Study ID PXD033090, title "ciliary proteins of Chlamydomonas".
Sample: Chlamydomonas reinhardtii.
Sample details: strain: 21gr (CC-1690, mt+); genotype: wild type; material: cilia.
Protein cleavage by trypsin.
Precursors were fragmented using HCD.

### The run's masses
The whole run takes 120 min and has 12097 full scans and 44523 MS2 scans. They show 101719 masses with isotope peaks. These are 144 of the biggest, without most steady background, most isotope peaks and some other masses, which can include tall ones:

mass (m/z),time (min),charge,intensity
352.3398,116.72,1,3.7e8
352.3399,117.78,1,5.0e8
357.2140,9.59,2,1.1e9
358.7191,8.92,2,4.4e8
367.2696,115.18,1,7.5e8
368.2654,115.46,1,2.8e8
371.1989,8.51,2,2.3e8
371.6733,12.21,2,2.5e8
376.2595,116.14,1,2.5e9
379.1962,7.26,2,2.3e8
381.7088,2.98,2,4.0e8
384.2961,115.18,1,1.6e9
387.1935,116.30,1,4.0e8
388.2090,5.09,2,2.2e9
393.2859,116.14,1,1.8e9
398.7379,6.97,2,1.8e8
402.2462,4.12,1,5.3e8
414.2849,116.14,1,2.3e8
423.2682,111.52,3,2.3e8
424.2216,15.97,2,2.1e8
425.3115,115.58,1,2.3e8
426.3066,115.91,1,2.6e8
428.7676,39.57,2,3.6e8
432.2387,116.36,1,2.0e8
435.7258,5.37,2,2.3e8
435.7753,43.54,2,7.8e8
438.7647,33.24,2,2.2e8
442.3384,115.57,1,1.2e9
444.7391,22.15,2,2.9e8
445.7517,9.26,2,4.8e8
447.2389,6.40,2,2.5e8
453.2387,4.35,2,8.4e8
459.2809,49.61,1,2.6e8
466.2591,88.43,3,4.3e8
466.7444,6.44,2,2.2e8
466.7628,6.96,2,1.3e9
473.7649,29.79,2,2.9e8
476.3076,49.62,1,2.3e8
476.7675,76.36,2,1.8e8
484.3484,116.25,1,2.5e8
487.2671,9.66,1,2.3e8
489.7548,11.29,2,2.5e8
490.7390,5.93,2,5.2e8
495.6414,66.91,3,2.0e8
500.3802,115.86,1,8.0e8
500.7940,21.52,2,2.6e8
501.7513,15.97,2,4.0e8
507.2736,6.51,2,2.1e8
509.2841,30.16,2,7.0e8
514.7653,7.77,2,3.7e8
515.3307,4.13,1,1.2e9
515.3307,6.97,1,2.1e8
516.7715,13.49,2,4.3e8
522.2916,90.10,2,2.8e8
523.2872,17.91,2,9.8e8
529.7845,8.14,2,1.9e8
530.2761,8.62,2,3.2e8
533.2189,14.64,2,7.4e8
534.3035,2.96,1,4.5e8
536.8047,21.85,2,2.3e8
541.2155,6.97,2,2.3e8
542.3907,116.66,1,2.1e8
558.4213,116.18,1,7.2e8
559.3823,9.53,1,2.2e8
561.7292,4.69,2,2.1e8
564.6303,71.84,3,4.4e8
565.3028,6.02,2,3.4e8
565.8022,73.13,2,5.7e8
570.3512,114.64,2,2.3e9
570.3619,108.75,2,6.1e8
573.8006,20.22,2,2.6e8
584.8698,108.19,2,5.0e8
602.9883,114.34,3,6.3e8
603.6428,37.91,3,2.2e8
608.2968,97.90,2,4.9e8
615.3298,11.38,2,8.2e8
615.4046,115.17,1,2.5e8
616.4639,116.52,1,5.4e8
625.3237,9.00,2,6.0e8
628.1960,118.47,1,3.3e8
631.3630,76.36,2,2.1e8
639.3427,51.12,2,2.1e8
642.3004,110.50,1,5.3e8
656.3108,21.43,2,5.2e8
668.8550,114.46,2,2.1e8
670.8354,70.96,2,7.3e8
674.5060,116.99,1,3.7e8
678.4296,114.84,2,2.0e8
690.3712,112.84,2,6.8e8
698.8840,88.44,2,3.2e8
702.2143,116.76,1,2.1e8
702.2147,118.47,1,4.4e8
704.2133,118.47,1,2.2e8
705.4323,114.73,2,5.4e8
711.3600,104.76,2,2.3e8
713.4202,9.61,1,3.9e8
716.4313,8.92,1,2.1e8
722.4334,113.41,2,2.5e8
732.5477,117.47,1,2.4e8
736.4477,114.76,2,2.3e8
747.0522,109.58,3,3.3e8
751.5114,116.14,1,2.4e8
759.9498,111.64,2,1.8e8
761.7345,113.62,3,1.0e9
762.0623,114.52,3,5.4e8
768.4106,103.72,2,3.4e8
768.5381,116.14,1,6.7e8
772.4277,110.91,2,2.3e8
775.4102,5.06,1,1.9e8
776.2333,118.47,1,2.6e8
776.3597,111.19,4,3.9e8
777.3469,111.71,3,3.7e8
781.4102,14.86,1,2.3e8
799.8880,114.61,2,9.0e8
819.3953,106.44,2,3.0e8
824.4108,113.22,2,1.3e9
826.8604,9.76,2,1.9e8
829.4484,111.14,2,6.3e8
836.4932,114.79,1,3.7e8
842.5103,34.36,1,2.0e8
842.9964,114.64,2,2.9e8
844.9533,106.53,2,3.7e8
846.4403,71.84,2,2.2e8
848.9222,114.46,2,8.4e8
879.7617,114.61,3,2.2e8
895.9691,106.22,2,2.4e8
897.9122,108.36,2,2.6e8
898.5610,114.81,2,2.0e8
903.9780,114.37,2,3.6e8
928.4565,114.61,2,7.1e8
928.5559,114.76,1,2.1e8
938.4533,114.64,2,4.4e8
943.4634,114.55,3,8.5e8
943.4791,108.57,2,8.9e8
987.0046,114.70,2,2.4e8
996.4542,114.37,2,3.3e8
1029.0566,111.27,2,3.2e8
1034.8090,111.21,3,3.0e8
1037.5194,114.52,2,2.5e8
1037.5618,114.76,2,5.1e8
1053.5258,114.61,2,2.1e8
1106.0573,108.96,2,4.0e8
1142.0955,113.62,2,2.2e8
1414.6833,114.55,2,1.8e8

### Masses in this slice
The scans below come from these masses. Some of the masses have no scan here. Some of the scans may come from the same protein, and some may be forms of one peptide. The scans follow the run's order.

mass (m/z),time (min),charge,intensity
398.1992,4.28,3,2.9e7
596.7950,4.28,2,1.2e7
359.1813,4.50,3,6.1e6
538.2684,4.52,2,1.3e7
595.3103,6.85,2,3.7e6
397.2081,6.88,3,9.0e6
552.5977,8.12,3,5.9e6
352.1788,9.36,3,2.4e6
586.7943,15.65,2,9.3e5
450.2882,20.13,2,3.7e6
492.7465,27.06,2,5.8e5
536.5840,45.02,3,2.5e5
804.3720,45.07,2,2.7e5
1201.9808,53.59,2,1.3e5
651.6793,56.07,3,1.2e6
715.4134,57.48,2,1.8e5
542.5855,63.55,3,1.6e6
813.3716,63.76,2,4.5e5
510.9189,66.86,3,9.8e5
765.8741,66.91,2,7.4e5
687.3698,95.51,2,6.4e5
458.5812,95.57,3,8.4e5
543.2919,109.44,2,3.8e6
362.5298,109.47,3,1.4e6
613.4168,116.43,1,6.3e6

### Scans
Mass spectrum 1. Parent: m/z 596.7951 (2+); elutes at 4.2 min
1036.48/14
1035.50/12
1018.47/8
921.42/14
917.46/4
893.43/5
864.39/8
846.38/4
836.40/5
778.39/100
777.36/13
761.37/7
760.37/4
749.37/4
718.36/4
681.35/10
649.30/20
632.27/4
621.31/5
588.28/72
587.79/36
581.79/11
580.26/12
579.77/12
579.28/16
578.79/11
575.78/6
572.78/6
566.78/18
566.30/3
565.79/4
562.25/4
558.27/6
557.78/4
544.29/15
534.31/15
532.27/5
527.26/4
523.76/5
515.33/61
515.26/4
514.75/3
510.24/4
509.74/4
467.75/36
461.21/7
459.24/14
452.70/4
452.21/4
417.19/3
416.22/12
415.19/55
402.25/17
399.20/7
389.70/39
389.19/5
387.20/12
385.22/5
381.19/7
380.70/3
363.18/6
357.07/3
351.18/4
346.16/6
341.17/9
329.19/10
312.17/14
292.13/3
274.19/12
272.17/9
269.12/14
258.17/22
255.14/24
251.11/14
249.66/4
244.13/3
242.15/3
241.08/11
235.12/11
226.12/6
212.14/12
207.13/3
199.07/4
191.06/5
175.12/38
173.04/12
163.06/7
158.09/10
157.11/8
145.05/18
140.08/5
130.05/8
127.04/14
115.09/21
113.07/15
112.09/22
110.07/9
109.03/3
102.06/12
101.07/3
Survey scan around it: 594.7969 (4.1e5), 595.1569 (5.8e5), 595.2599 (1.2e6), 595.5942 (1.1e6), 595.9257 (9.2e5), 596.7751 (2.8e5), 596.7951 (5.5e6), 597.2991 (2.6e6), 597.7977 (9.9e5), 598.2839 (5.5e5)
Suggested sequence: [+42.0106]-SERPHQSGPR (prob. 0.99)
From: Uncharacterized protein (CHLRE_14g612250v5, A0A2K3CXB9)
Identified fragments: imm Q 101.07 | a1 102.06 | imm H 110.07 | imm R-NH3 112.09 | b1 130.05 | y1-H2O 157.11 | y1-NH3 158.09 | y1 175.12 | internal-PH-CO 207.13 | internal-PH 235.12 | b2-H2O 241.08 | y2-NH3 255.14 | y2 272.17 | y3-NH3 312.17 | y3 329.19 | y6^2+ 341.17 | internal-PHQ 363.18 | y7-H2O^2+ 380.70 | y7-NH3^2+ 381.19 | a3 387.20 | b6^2+ 389.19 | y7^2+ 389.70 | y4-NH3 399.20 | b3 415.19 | y4 416.22 | b8-H2O^2+ 452.21 | b8-NH3^2+ 452.70 | y8-NH3^2+ 459.24 | b8^2+ 461.21 | y8^2+ 467.75 | b9^2+ 509.74 | b9^2+ isotope 510.24 | y9-NH3^2+ 523.76 | y5-NH3 527.26 | y9^2+ 532.27 | y5 544.29 | prec-H2O^2+ 587.79 | prec-NH3^2+ 588.28 | a5 621.31 | b5-NH3 632.27 | b5 649.30 | y6 681.35 | a6 749.37 | y7-NH3 761.37 | b6 777.36 | y7 778.39 | a7 836.40 | b7-H2O 846.38 | b7 864.39 | a8 893.43 | b8 921.42 | b9 1018.47

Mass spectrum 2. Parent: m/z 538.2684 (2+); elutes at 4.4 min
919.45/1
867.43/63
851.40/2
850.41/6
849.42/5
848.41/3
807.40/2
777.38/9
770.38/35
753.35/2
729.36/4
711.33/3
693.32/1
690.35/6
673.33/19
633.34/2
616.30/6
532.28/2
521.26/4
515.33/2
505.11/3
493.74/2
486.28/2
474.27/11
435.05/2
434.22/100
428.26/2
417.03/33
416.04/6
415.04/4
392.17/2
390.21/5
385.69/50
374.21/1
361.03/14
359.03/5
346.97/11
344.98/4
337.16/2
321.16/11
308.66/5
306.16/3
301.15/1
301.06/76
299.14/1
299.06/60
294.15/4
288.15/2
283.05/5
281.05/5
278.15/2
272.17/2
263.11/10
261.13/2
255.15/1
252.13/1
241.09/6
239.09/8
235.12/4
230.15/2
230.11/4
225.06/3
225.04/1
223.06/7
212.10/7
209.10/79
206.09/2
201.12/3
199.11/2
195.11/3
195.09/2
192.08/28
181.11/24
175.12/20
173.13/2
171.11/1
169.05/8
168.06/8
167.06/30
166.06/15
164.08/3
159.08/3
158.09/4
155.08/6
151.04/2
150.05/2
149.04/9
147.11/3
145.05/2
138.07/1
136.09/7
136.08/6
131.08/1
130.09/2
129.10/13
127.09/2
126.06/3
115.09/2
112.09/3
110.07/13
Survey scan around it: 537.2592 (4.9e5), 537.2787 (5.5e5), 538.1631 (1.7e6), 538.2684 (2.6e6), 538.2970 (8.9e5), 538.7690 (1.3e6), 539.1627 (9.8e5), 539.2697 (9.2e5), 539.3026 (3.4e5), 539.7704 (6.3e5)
Suggested sequence: AHPPGPEQSR (prob. 0.99)
From: Uncharacterized protein (CHLRE_14g612250v5, A0A2K3CXB9)
Identified fragments: imm H 110.07 | internal-PG-CO 127.09 | internal-PG 155.08 | y1-NH3 158.09 | y1 175.12 | a2 181.11 | internal-PP 195.11 | b2 209.10 | internal-HP 235.12 | internal-PPG 252.13 | b3-H2O 288.15 | b3 306.16 | y5^2+ 308.66 | y7^2+ 385.69 | y3 390.21 | y8^2+ 434.22 | y9-H2O^2+ 493.74 | y5 616.30 | y6 673.33 | y7-NH3 753.35 | y7 770.38 | y8-H2O 849.42 | y8-NH3 850.41 | y8 867.43

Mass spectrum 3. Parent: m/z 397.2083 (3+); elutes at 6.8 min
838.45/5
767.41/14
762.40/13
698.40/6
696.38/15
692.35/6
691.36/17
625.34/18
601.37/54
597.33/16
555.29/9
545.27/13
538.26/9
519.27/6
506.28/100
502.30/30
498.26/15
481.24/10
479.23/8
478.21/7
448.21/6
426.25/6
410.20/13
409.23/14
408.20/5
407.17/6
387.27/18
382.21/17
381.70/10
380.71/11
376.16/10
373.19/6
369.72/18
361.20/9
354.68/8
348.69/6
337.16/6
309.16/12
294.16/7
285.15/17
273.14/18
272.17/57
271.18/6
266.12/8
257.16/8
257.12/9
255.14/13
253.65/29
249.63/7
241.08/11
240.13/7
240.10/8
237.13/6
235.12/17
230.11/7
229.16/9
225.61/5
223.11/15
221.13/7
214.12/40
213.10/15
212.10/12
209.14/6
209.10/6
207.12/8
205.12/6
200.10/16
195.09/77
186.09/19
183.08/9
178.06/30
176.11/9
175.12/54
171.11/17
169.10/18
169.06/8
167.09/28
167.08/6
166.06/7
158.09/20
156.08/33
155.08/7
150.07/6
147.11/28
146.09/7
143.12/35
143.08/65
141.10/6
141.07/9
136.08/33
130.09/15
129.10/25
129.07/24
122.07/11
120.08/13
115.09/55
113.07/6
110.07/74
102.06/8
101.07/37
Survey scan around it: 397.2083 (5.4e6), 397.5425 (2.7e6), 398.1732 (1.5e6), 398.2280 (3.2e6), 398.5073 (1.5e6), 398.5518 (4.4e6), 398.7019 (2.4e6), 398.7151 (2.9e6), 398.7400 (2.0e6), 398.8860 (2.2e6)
Suggested sequence: QEGLAGQPHPR (prob. 0.99)
From: Uncharacterized protein (CHLRE_14g612250v5, A0A2K3CXB9)
Identified fragments: a1 101.07 | imm E 102.06 | imm H 110.07 | y1-NH3 158.09 | y1 175.12 | y3^2+ 205.12 | a2 230.11 | b2-H2O 240.10 | b2-NH3 241.08 | y4^2+ 253.65 | y2-NH3 255.14 | internal-AGQ 257.12 | y2 272.17 | y5-NH3^2+ 309.16 | y7-NH3^2+ 373.19 | y7^2+ 381.70 | y3 409.23 | b4-H2O 410.20 | b5-H2O 481.24 | y4 506.28 | b6-H2O 538.26 | y6 691.36 | y7 762.40

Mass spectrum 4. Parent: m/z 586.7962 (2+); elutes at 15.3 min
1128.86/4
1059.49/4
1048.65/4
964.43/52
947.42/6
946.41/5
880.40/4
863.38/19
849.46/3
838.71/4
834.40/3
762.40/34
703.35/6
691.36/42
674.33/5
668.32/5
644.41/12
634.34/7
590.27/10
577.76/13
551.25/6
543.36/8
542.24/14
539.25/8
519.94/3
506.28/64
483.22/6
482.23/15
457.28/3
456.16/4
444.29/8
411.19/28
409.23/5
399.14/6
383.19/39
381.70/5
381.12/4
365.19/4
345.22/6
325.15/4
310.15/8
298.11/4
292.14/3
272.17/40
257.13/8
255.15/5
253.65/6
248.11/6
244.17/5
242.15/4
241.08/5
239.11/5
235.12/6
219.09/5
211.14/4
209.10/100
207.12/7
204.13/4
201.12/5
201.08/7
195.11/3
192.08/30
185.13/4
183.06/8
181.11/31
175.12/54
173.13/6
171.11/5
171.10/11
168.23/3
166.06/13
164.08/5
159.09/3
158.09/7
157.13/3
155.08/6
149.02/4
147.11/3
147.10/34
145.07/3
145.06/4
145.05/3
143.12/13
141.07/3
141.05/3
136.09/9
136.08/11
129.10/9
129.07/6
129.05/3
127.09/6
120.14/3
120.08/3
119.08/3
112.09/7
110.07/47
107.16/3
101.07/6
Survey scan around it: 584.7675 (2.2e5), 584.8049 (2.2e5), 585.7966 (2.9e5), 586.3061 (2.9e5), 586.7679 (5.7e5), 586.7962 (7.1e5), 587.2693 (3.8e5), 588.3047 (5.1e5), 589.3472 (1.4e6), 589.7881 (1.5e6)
Against scan 3, the neutral mass is about 17.03 Da lighter. Shared peaks include scan 3's y1, y2, y3, y4, y6, y7 and y7^2+.
Suggested sequence: [-17.0265]-QEGLAGQPHPR (prob. 0.99)
From: Uncharacterized protein (CHLRE_14g612250v5, A0A2K3CXB9)
Identified fragments: imm Q 101.07 | imm H 110.07 | imm R-NH3 112.09 | y1-NH3 158.09 | y1 175.12 | b2 241.08 | internal-GLA 242.15 | y2-NH3 255.15 | internal-AGQ 257.13 | y2 272.17 | b3 298.11 | y7^2+ 381.70 | a4 383.19 | y3 409.23 | b4 411.19 | b5 482.23 | y4 506.28 | b6 539.25 | y5 634.34 | y6-NH3 674.33 | y6 691.36 | y7 762.40

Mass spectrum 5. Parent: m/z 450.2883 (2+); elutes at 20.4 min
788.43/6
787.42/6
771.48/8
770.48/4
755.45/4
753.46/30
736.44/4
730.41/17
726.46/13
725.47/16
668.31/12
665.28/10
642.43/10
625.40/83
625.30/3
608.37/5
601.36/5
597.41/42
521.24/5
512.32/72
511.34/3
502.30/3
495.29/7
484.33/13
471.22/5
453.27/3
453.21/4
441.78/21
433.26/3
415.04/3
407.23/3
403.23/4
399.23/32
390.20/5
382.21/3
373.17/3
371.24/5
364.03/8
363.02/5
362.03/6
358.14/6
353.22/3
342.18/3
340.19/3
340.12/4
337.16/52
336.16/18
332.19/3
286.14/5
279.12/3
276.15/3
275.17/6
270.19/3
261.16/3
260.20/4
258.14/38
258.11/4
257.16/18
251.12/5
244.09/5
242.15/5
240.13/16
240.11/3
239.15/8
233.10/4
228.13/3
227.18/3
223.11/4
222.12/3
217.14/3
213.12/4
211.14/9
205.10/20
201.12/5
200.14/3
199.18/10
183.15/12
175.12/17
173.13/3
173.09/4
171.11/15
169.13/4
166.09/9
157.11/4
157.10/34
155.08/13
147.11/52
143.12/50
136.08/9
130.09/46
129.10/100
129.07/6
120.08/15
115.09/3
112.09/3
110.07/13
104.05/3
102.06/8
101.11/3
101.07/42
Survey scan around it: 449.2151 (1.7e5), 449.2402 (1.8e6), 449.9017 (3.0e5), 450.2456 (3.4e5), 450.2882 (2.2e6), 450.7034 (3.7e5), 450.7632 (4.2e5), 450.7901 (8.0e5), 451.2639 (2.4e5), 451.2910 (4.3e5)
Suggested sequence: RLELLQK (prob. 0.75); or none of these (prob. 0.25)
From: Uncharacterized protein (CHLRE_14g612250v5, A0A2K3CXB9), if the peptide is right
Identified fragments: imm Q 101.07 | imm K 101.11 | imm E 102.06 | imm R-NH3 112.09 | y1-H2O 129.10 | y1-NH3 130.09 | y1 147.11 | y2-H2O 257.16 | y2-NH3 258.14 | b2 270.19 | y2 275.17 | a3 371.24 | b3-NH3 382.21 | b3 399.23 | prec-NH3^2+ 441.78 | a4 484.33 | b4-NH3 495.29 | b4 512.32 | a5 597.41 | b5-NH3 608.37 | b5 625.40 | a6 725.47 | b6-NH3 736.44 | b6 753.46

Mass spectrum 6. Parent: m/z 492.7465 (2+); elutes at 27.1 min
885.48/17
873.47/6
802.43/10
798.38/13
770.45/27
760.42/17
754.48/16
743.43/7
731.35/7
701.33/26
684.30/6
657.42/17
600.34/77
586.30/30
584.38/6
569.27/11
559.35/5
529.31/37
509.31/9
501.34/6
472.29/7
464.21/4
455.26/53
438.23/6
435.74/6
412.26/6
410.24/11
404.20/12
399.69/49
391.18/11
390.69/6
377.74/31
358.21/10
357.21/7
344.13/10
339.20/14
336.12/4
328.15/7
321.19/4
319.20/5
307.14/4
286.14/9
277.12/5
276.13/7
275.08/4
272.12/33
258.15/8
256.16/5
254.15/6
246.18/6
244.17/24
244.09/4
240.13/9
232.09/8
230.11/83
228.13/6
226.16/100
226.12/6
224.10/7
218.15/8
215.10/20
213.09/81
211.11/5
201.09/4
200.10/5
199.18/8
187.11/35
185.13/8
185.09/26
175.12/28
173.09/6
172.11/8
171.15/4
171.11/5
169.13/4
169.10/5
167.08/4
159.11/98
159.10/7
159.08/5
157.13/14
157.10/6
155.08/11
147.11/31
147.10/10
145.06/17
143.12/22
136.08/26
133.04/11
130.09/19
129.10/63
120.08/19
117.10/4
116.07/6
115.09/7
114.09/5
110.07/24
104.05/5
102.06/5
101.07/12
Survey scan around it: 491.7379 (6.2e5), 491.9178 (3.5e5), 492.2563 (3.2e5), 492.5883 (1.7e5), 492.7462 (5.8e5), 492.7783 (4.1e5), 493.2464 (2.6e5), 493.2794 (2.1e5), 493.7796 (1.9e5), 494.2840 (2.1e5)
Suggested sequence: SVPDMPKPN (prob. 0.99)
From: Uncharacterized protein (CHLRE_14g612250v5, A0A2K3CXB9)
Identified fragments: imm M 104.05 | a2 159.11 | b2-H2O 169.10 | b2 187.11 | y2-NH3 213.09 | y4^2+ 228.13 | y2 230.11 | a3 256.16 | internal-PDM 344.13 | y3 358.21 | y7-H2O^2+ 390.69 | y7-NH3^2+ 391.18 | y7^2+ 399.69 | y4-NH3 438.23 | y4 455.26 | y5-NH3 569.27 | y5 586.30 | y6-NH3 684.30 | y6 701.33 | y7 798.38

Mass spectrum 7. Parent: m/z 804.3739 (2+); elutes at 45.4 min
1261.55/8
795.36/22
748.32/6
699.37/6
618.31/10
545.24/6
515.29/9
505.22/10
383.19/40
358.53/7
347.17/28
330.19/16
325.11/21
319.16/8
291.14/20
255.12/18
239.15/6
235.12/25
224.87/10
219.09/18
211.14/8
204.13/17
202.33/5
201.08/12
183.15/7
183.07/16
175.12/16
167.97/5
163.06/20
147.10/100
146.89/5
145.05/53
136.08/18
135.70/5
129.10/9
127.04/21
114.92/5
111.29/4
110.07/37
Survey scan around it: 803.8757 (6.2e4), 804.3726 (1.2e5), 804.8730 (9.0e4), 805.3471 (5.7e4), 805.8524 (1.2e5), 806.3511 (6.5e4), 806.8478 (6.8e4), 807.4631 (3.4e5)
Suggested sequence: HPLYSYNDLGEDGK (prob. 0.85); or none of these (prob. 0.15)
From: Uncharacterized protein (CHLRE_14g612250v5, A0A2K3CXB9)
Identified fragments: imm H 110.07 | y1-H2O 129.10 | imm Y 136.08 | y2 204.13 | b2 235.12 | y3 319.16 | b3-H2O 330.19 | y5 505.22 | y6 618.31 | prec-H2O^2+ 795.36

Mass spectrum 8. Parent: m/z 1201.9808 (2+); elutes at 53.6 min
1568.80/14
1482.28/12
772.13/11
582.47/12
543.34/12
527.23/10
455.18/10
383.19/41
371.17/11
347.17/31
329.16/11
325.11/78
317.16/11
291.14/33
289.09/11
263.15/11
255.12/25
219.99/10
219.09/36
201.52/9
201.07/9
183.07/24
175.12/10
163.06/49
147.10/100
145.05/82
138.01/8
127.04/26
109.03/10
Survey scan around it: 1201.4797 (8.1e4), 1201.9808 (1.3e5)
Suggested sequence: unassigned

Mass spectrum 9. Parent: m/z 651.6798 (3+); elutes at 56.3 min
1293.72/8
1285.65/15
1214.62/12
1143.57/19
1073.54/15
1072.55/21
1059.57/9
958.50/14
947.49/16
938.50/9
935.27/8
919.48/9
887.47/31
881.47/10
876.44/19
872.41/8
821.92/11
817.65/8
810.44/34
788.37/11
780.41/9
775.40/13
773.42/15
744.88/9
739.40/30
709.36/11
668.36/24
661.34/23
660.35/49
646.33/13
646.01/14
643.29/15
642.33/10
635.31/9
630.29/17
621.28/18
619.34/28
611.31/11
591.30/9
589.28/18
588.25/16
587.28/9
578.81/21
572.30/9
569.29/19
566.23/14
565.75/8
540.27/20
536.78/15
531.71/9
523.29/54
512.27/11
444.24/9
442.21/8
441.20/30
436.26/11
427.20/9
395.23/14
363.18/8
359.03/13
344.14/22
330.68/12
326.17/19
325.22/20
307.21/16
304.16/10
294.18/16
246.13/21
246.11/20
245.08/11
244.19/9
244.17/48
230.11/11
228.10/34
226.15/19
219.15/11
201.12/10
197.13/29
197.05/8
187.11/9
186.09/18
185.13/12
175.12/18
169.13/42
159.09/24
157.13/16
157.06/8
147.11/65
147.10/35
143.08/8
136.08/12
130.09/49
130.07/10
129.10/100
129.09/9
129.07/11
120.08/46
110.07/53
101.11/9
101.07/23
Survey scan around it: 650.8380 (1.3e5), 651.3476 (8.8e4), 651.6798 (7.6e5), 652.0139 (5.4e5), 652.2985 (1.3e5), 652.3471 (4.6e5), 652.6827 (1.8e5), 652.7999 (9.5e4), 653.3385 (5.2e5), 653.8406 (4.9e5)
Suggested sequence: KPVEDVAAAGQNLHGATFK (prob. 0.99)
From: Uncharacterized protein (CHLRE_14g612250v5, A0A2K3CXB9)
Identified fragments: imm Q 101.07 | a1 101.11 | imm H 110.07 | imm F 120.08 | internal-AG 129.07 | y1-H2O 129.10 | y1-NH3 130.09 | internal-AA 143.08 | y1 147.11 | internal-PV-CO 169.13 | internal-GQ 186.09 | internal-PV 197.13 | b2 226.15 | internal-GAT 230.11 | internal-ED 245.08 | y2 294.18 | b3-H2O 307.21 | b3 325.22 | b6-NH3^2+ 326.17 | y6^2+ 330.68 | internal-VED 344.14 | y3 395.23 | b4-H2O 436.26 | internal-PVED 441.20 | y8^2+ 444.24 | y5 523.29 | y10^2+ 536.78 | internal-PVEDV 540.27 | b5 569.29 | y11^2+ 572.30 | internal-PVEDVA 611.31 | y6-H2O 642.33 | prec-NH3^3+ 646.01 | y6 660.35 | b6 668.36 | b7 739.40 | y7 773.42 | b8 810.44 | b17-NH3^2+ 821.92 | b9 881.47 | y8 887.47 | b10 938.50 | y10 1072.55 | y11 1143.57 | y12 1214.62 | y13 1285.65

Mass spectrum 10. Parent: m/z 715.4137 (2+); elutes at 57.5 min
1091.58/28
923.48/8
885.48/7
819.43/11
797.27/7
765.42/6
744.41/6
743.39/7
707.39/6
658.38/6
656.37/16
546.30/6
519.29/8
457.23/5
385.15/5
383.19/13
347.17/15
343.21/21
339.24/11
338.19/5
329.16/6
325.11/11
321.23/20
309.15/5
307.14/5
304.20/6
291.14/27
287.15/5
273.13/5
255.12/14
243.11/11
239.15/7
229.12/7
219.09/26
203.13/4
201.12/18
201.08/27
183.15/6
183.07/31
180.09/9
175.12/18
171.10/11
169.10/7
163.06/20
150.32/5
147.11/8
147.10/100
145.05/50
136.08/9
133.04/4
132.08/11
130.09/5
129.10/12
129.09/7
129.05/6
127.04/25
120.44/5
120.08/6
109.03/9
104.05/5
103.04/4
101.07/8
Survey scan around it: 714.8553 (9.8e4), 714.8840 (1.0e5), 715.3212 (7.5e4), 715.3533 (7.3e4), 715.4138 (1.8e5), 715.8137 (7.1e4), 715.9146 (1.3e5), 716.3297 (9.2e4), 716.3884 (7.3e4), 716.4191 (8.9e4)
Suggested sequence: KPLPAGTPLPDAPR (prob. 0.75); or none of these (prob. 0.25)
From: Uncharacterized protein (CHLRE_14g612250v5, A0A2K3CXB9), if the peptide is right
Identified fragments: y1 175.12 | b3-H2O 321.23 | b3 339.24 | y3 343.21 | y11^2+ 546.30 | y7 765.42 | y9 923.48 | y11 1091.58

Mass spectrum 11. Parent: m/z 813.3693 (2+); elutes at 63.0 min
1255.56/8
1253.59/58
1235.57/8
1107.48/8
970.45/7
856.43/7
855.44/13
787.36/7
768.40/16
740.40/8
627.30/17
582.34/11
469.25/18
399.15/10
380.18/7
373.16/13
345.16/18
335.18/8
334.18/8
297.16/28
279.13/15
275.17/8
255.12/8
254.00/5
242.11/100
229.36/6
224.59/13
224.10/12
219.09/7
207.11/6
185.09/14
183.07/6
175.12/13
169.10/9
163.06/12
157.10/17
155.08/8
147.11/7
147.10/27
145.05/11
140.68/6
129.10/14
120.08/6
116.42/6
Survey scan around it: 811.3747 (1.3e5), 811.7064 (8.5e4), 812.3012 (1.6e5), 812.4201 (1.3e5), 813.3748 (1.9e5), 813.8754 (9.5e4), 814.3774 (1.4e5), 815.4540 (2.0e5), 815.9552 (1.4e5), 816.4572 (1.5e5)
Suggested sequence: SPGMPADDSWLGHQK (prob. 0.90)
From: Uncharacterized protein (CHLRE_14g612250v5, A0A2K3CXB9)
Identified fragments: y1-H2O 129.10 | y1 147.11 | internal-PG 155.08 | a2 157.10 | internal-PA 169.10 | b2 185.09 | b3-H2O 224.10 | b3 242.11 | y2 275.17 | a4 345.16 | b4 373.16 | internal-PADD 399.15 | y4 469.25 | y5 582.34 | y11^2+ 627.30 | y6 768.40 | y7 855.44 | y11-H2O 1235.57 | y11 1253.59

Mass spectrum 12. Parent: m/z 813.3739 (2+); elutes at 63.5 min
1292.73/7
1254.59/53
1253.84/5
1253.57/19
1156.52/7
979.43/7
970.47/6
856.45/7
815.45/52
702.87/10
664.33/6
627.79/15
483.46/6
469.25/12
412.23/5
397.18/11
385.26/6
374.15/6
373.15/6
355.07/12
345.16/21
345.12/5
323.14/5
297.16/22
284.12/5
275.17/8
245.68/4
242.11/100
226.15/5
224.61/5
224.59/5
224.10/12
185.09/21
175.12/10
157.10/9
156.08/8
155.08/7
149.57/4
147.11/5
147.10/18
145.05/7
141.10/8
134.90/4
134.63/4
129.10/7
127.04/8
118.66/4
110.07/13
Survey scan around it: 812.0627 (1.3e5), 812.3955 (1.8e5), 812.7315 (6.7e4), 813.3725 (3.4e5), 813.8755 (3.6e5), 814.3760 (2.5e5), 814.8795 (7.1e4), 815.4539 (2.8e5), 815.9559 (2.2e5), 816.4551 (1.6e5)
Same precursor as scan 11. The peaks in common include scan 11's b2, b3, b4, y1, y2, y4 and y11.
Suggested sequence: SPGMPADDSWLGHQK (prob. 0.99)
From: Uncharacterized protein (CHLRE_14g612250v5, A0A2K3CXB9)
Identified fragments: imm H 110.07 | y1-H2O 129.10 | y1 147.11 | a2 157.10 | b2 185.09 | b3-H2O 224.10 | b3 242.11 | y2 275.17 | internal-PAD 284.12 | internal-GHQ 323.14 | a4 345.16 | b4 373.15 | y3 412.23 | y4 469.25 | y8 970.47 | y10 1156.52 | y11 1253.57

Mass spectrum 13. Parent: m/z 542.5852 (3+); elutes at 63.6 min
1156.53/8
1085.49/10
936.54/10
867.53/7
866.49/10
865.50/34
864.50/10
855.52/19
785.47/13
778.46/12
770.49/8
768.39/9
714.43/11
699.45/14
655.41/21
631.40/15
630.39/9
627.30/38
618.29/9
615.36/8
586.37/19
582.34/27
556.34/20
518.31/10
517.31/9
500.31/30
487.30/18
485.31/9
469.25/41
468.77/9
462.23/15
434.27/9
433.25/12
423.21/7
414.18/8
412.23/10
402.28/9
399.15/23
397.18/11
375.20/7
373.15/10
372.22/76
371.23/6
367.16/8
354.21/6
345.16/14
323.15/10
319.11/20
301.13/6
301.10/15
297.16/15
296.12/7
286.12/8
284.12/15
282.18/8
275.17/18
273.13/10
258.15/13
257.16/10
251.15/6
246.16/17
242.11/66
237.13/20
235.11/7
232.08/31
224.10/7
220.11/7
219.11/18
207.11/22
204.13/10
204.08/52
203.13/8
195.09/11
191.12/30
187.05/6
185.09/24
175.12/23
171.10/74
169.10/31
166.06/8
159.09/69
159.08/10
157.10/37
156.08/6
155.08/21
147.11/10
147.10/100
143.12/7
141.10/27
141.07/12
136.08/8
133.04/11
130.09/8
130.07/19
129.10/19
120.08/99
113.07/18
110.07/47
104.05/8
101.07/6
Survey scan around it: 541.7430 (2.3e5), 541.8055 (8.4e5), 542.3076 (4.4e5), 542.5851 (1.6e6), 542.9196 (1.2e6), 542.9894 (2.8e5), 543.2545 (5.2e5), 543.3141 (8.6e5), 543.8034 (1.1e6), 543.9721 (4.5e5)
Same neutral mass as scan 12, at another charge and at about the same time. The peaks in common include scan 12's b2, b3, b4, y1, y2, y3, y4 and y10.
Suggested sequence: SPGMPADDSWLGHQK (prob. 0.99)
From: Uncharacterized protein (CHLRE_14g612250v5, A0A2K3CXB9)
Identified fragments: imm Q 101.07 | imm M 104.05 | imm H 110.07 | y1-H2O 129.10 | y1-NH3 130.09 | y1 147.11 | a2 157.10 | imm W 159.09 | b2 185.09 | b3-H2O 224.10 | b3 242.11 | y2-H2O 257.16 | y2-NH3 258.15 | y2 275.17 | internal-PAD 284.12 | internal-PGM 286.12 | internal-GHQ 323.15 | b4 373.15 | internal-PADD 399.15 | y3 412.23 | y4 469.25 | y5 582.34 | y11-H2O^2+ 618.29 | y11^2+ 627.30 | y9 1085.49 | y10 1156.53

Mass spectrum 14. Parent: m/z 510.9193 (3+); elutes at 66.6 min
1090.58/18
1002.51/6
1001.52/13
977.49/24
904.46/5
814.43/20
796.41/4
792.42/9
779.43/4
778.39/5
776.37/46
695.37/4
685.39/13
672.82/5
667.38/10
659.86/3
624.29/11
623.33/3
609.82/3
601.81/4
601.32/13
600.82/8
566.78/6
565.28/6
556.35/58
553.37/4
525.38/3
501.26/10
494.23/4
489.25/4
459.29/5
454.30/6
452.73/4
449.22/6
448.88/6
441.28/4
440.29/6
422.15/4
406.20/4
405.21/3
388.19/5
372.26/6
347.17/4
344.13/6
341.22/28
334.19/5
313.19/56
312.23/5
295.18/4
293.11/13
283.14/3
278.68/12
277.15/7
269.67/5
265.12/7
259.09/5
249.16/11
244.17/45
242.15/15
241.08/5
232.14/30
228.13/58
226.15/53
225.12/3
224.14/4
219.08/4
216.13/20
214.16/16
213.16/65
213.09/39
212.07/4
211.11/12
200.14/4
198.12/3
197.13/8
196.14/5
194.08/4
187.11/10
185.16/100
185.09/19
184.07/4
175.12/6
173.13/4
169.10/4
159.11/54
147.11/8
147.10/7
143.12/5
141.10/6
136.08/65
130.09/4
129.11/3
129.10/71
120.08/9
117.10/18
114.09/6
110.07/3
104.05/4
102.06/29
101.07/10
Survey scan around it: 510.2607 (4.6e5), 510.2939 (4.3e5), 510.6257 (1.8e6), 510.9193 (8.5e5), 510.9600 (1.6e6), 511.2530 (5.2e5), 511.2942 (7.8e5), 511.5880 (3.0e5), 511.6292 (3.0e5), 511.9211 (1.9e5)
Against scan 6, the neutral mass is about 546.26 Da heavier. Recurring here: that scan's b2. Moved by the same mass, divided by the ion's charge: scan 6's y2 to 776.37 (y7 here), y3 to 904.46 (y8 here), y4 to 1001.52 (y9 here), y4^2+ to 501.26 (y9^2+ here), y7^2+ to 672.82 (y12^2+ here).
Suggested sequence: SVPDMPKPNAFDGR (prob. 0.99)
From: Uncharacterized protein (CHLRE_14g612250v5, A0A2K3CXB9)
Identified fragments: imm M 104.05 | imm F 120.08 | imm R 129.11 | a2 159.11 | b2-H2O 169.10 | y1 175.12 | b2 187.11 | y2 232.14 | y5^2+ 283.14 | y3 347.17 | y12^3+ 448.88 | y12^3+ isotope 449.22 | y8^2+ 452.73 | y4 494.23 | y9^2+ 501.26 | y5 565.28 | y10^2+ 566.78 | y11^2+ 624.29 | y12^2+ 672.82 | y7 776.37 | y8 904.46 | y9 1001.52
Likely interfering peptide: VLVQLYEEPSKPK, 3+, precursor 510.63. Ions: y1 147.11 | b2 213.16 | y2 244.17 | b3 312.23 | y3 372.26 | y4 459.29 | b5 553.37 | y5 556.35 | y6 685.39 | y7 814.43 | y8 977.49 | y9 1090.58

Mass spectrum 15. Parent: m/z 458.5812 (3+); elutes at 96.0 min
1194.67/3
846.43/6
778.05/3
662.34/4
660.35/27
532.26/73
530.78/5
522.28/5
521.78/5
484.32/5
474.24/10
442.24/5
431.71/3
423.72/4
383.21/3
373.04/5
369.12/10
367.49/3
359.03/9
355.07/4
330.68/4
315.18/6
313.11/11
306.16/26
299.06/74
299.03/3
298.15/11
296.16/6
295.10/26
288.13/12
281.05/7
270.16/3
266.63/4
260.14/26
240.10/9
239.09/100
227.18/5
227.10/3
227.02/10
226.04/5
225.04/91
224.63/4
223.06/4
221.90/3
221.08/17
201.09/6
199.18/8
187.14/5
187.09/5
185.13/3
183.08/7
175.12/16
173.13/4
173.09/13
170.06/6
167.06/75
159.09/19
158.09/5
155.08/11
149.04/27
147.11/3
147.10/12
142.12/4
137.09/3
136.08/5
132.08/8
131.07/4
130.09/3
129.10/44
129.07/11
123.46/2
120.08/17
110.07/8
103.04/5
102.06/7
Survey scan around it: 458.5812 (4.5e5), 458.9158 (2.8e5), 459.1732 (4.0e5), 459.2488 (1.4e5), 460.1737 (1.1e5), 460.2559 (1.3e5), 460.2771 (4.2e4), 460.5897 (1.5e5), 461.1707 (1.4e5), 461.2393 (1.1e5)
Suggested sequence: EALLTWKPEMR (prob. 0.99)
From: Uncharacterized protein (CHLRE_14g612250v5, A0A2K3CXB9)
Identified fragments: a1 102.06 | y1-NH3 158.09 | imm W 159.09 | a2 173.09 | y1 175.12 | b2-H2O 183.08 | b2 201.09 | y4^2+ 266.63 | b3-H2O 296.16 | y2 306.16 | y5^2+ 330.68 | y6^2+ 423.72 | y7^2+ 474.24 | y8-H2O^2+ 521.78 | y8-H2O^2+ isotope 522.28 | y8^2+ 530.78 | y4 532.26 | y5 660.35 | y6 846.43

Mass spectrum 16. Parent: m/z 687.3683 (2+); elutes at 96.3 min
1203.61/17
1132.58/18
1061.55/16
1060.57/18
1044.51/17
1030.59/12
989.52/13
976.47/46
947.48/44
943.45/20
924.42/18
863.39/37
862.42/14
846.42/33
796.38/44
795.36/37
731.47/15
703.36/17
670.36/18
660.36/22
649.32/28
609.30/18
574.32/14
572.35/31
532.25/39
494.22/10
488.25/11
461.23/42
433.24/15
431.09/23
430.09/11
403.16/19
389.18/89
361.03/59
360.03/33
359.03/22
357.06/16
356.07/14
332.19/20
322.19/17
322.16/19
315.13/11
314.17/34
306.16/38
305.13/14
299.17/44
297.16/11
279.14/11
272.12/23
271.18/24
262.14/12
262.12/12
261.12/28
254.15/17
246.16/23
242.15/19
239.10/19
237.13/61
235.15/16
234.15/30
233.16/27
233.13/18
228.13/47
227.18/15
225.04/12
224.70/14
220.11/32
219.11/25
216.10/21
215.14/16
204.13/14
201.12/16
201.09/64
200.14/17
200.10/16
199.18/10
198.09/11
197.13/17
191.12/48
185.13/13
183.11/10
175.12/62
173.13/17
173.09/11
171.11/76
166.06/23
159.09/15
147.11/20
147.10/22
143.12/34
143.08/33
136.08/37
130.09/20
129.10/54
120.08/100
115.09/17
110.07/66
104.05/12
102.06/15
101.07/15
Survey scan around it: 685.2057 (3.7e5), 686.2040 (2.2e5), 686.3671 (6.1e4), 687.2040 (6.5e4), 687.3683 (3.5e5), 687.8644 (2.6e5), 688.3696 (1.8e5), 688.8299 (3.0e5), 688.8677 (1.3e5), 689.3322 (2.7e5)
Same neutral mass as scan 15, at another charge and at about the same time. Shared peaks include that scan's b2, y1, y2, y4, y5 and y6.
Suggested sequence: EALLTWKPEMR (prob. 0.99)
From: Uncharacterized protein (CHLRE_14g612250v5, A0A2K3CXB9)
Identified fragments: a1 102.06 | imm M 104.05 | imm W 159.09 | a2 173.09 | y1 175.12 | b2 201.09 | y2 306.16 | b3 314.17 | y4 532.25 | y5 660.36 | y6 846.42 | y7 947.48 | y8 1060.57

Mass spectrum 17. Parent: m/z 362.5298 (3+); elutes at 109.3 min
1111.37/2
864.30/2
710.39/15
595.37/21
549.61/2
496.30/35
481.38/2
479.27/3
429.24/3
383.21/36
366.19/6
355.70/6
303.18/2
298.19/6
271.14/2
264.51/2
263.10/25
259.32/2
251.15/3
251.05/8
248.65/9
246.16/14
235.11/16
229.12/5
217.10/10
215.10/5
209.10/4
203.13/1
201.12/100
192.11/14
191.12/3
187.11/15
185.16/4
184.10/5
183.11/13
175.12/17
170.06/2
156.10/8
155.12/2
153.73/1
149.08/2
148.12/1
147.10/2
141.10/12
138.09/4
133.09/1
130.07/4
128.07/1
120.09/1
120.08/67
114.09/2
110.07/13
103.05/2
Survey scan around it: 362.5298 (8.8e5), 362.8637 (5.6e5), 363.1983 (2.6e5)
Suggested sequence: DLFDVLHAR (prob. 0.99)
From: Uncharacterized protein (CHLRE_14g612250v5, A0A2K3CXB9)
Identified fragments: imm H 110.07 | imm F 120.08 | y1 175.12 | internal-DV-CO 187.11 | y3^2+ 192.11 | a2 201.12 | internal-HA 209.10 | internal-DV 215.10 | b2 229.12 | internal-FD-CO 235.11 | y2 246.16 | y4^2+ 248.65 | internal-LH 251.15 | internal-FD 263.10 | y5^2+ 298.19 | y6^2+ 355.70 | y3-NH3 366.19 | y3 383.21 | y7^2+ 429.24 | y4-NH3 479.27 | y4 496.30 | y5 595.37 | y6 710.39

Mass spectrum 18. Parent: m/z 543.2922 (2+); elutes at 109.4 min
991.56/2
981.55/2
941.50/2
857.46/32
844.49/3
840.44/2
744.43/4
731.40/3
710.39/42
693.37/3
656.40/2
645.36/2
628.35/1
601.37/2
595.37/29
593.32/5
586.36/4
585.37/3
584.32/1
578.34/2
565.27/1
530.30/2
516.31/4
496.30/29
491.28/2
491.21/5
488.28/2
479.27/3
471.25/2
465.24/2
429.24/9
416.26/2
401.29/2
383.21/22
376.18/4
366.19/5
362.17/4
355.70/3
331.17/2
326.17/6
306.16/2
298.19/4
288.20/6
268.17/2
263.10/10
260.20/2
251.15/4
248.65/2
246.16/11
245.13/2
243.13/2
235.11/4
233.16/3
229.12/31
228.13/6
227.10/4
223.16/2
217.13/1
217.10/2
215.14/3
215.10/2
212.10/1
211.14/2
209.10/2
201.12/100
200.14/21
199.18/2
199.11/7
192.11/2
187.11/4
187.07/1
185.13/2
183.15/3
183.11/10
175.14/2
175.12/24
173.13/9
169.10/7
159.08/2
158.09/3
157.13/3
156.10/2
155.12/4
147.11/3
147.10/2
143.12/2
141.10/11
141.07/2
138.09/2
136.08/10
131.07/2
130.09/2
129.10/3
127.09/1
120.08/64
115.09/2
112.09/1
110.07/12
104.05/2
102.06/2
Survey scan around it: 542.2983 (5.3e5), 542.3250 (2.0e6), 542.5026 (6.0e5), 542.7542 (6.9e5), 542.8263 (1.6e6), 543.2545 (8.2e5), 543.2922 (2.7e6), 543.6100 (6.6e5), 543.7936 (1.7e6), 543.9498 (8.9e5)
The same neutral mass as scan 17, in a different charge state and at about the same time. Shared peaks include scan 17's y3, y4, y4^2+, y5, y5^2+, y6, y6^2+ and y7^2+.
Suggested sequence: DLFDVLHAR (prob. 0.99)
From: Uncharacterized protein (CHLRE_14g612250v5, A0A2K3CXB9)
Identified fragments: imm H 110.07 | imm R-NH3 112.09 | imm F 120.08 | y1-NH3 158.09 | y1 175.12 | internal-DV-CO 187.11 | a2 201.12 | internal-HA 209.10 | internal-DV 215.10 | internal-LH-CO 223.16 | b2 229.12 | internal-FD-CO 235.11 | y2 246.16 | y4^2+ 248.65 | internal-LH 251.15 | internal-FD 263.10 | y5^2+ 298.19 | y6^2+ 355.70 | internal-FDV 362.17 | y3-NH3 366.19 | b3 376.18 | y3 383.21 | y7^2+ 429.24 | internal-DVLH 465.24 | y4-NH3 479.27 | b4 491.21 | y4 496.30 | y5-NH3 578.34 | y5 595.37 | y6-NH3 693.37 | y6 710.39 | y7 857.46

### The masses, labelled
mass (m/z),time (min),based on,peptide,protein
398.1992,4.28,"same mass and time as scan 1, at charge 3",[+42.0106]-SERPHQSGPR,Uncharacterized protein (A0A2K3CXB9)
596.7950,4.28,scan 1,[+42.0106]-SERPHQSGPR,Uncharacterized protein (A0A2K3CXB9)
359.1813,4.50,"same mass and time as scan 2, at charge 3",AHPPGPEQSR,Uncharacterized protein (A0A2K3CXB9)
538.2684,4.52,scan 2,AHPPGPEQSR,Uncharacterized protein (A0A2K3CXB9)
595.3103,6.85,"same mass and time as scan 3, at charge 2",QEGLAGQPHPR,Uncharacterized protein (A0A2K3CXB9)
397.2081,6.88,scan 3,QEGLAGQPHPR,Uncharacterized protein (A0A2K3CXB9)
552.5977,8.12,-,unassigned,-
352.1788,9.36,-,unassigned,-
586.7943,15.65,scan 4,[-17.0265]-QEGLAGQPHPR,Uncharacterized protein (A0A2K3CXB9)
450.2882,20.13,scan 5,RLELLQK (uncertain),"Uncharacterized protein (A0A2K3CXB9), if the peptide is right"
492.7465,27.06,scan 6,SVPDMPKPN,Uncharacterized protein (A0A2K3CXB9)
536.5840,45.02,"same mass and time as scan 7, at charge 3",HPLYSYNDLGEDGK,Uncharacterized protein (A0A2K3CXB9)
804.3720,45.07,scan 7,HPLYSYNDLGEDGK,Uncharacterized protein (A0A2K3CXB9)
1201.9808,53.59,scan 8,unassigned,-
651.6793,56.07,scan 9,KPVEDVAAAGQNLHGATFK,Uncharacterized protein (A0A2K3CXB9)
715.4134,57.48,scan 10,KPLPAGTPLPDAPR (uncertain),"Uncharacterized protein (A0A2K3CXB9), if the peptide is right"
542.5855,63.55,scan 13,SPGMPADDSWLGHQK,Uncharacterized protein (A0A2K3CXB9)
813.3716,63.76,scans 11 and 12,SPGMPADDSWLGHQK,Uncharacterized protein (A0A2K3CXB9)
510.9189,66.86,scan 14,SVPDMPKPNAFDGR,Uncharacterized protein (A0A2K3CXB9)
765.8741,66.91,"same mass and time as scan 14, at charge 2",SVPDMPKPNAFDGR,Uncharacterized protein (A0A2K3CXB9)
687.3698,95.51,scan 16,EALLTWKPEMR,Uncharacterized protein (A0A2K3CXB9)
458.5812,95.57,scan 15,EALLTWKPEMR,Uncharacterized protein (A0A2K3CXB9)
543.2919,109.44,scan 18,DLFDVLHAR,Uncharacterized protein (A0A2K3CXB9)
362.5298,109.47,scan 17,DLFDVLHAR,Uncharacterized protein (A0A2K3CXB9)
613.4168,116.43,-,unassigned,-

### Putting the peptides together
- Scans 1, 2, 3, 4, 6, 7, 9, 11, 12, 13, 14, 15, 16, 17 and 18: 10 peptides of Uncharacterized protein (CHLRE_14g612250v5, A0A2K3CXB9). These scans cover residues 2-11, 55-68, 95-105, 172-195, 203-212, 259-277, 325-338 and 384-394 of its 421 residues. Scans 5 and 10 may belong here too.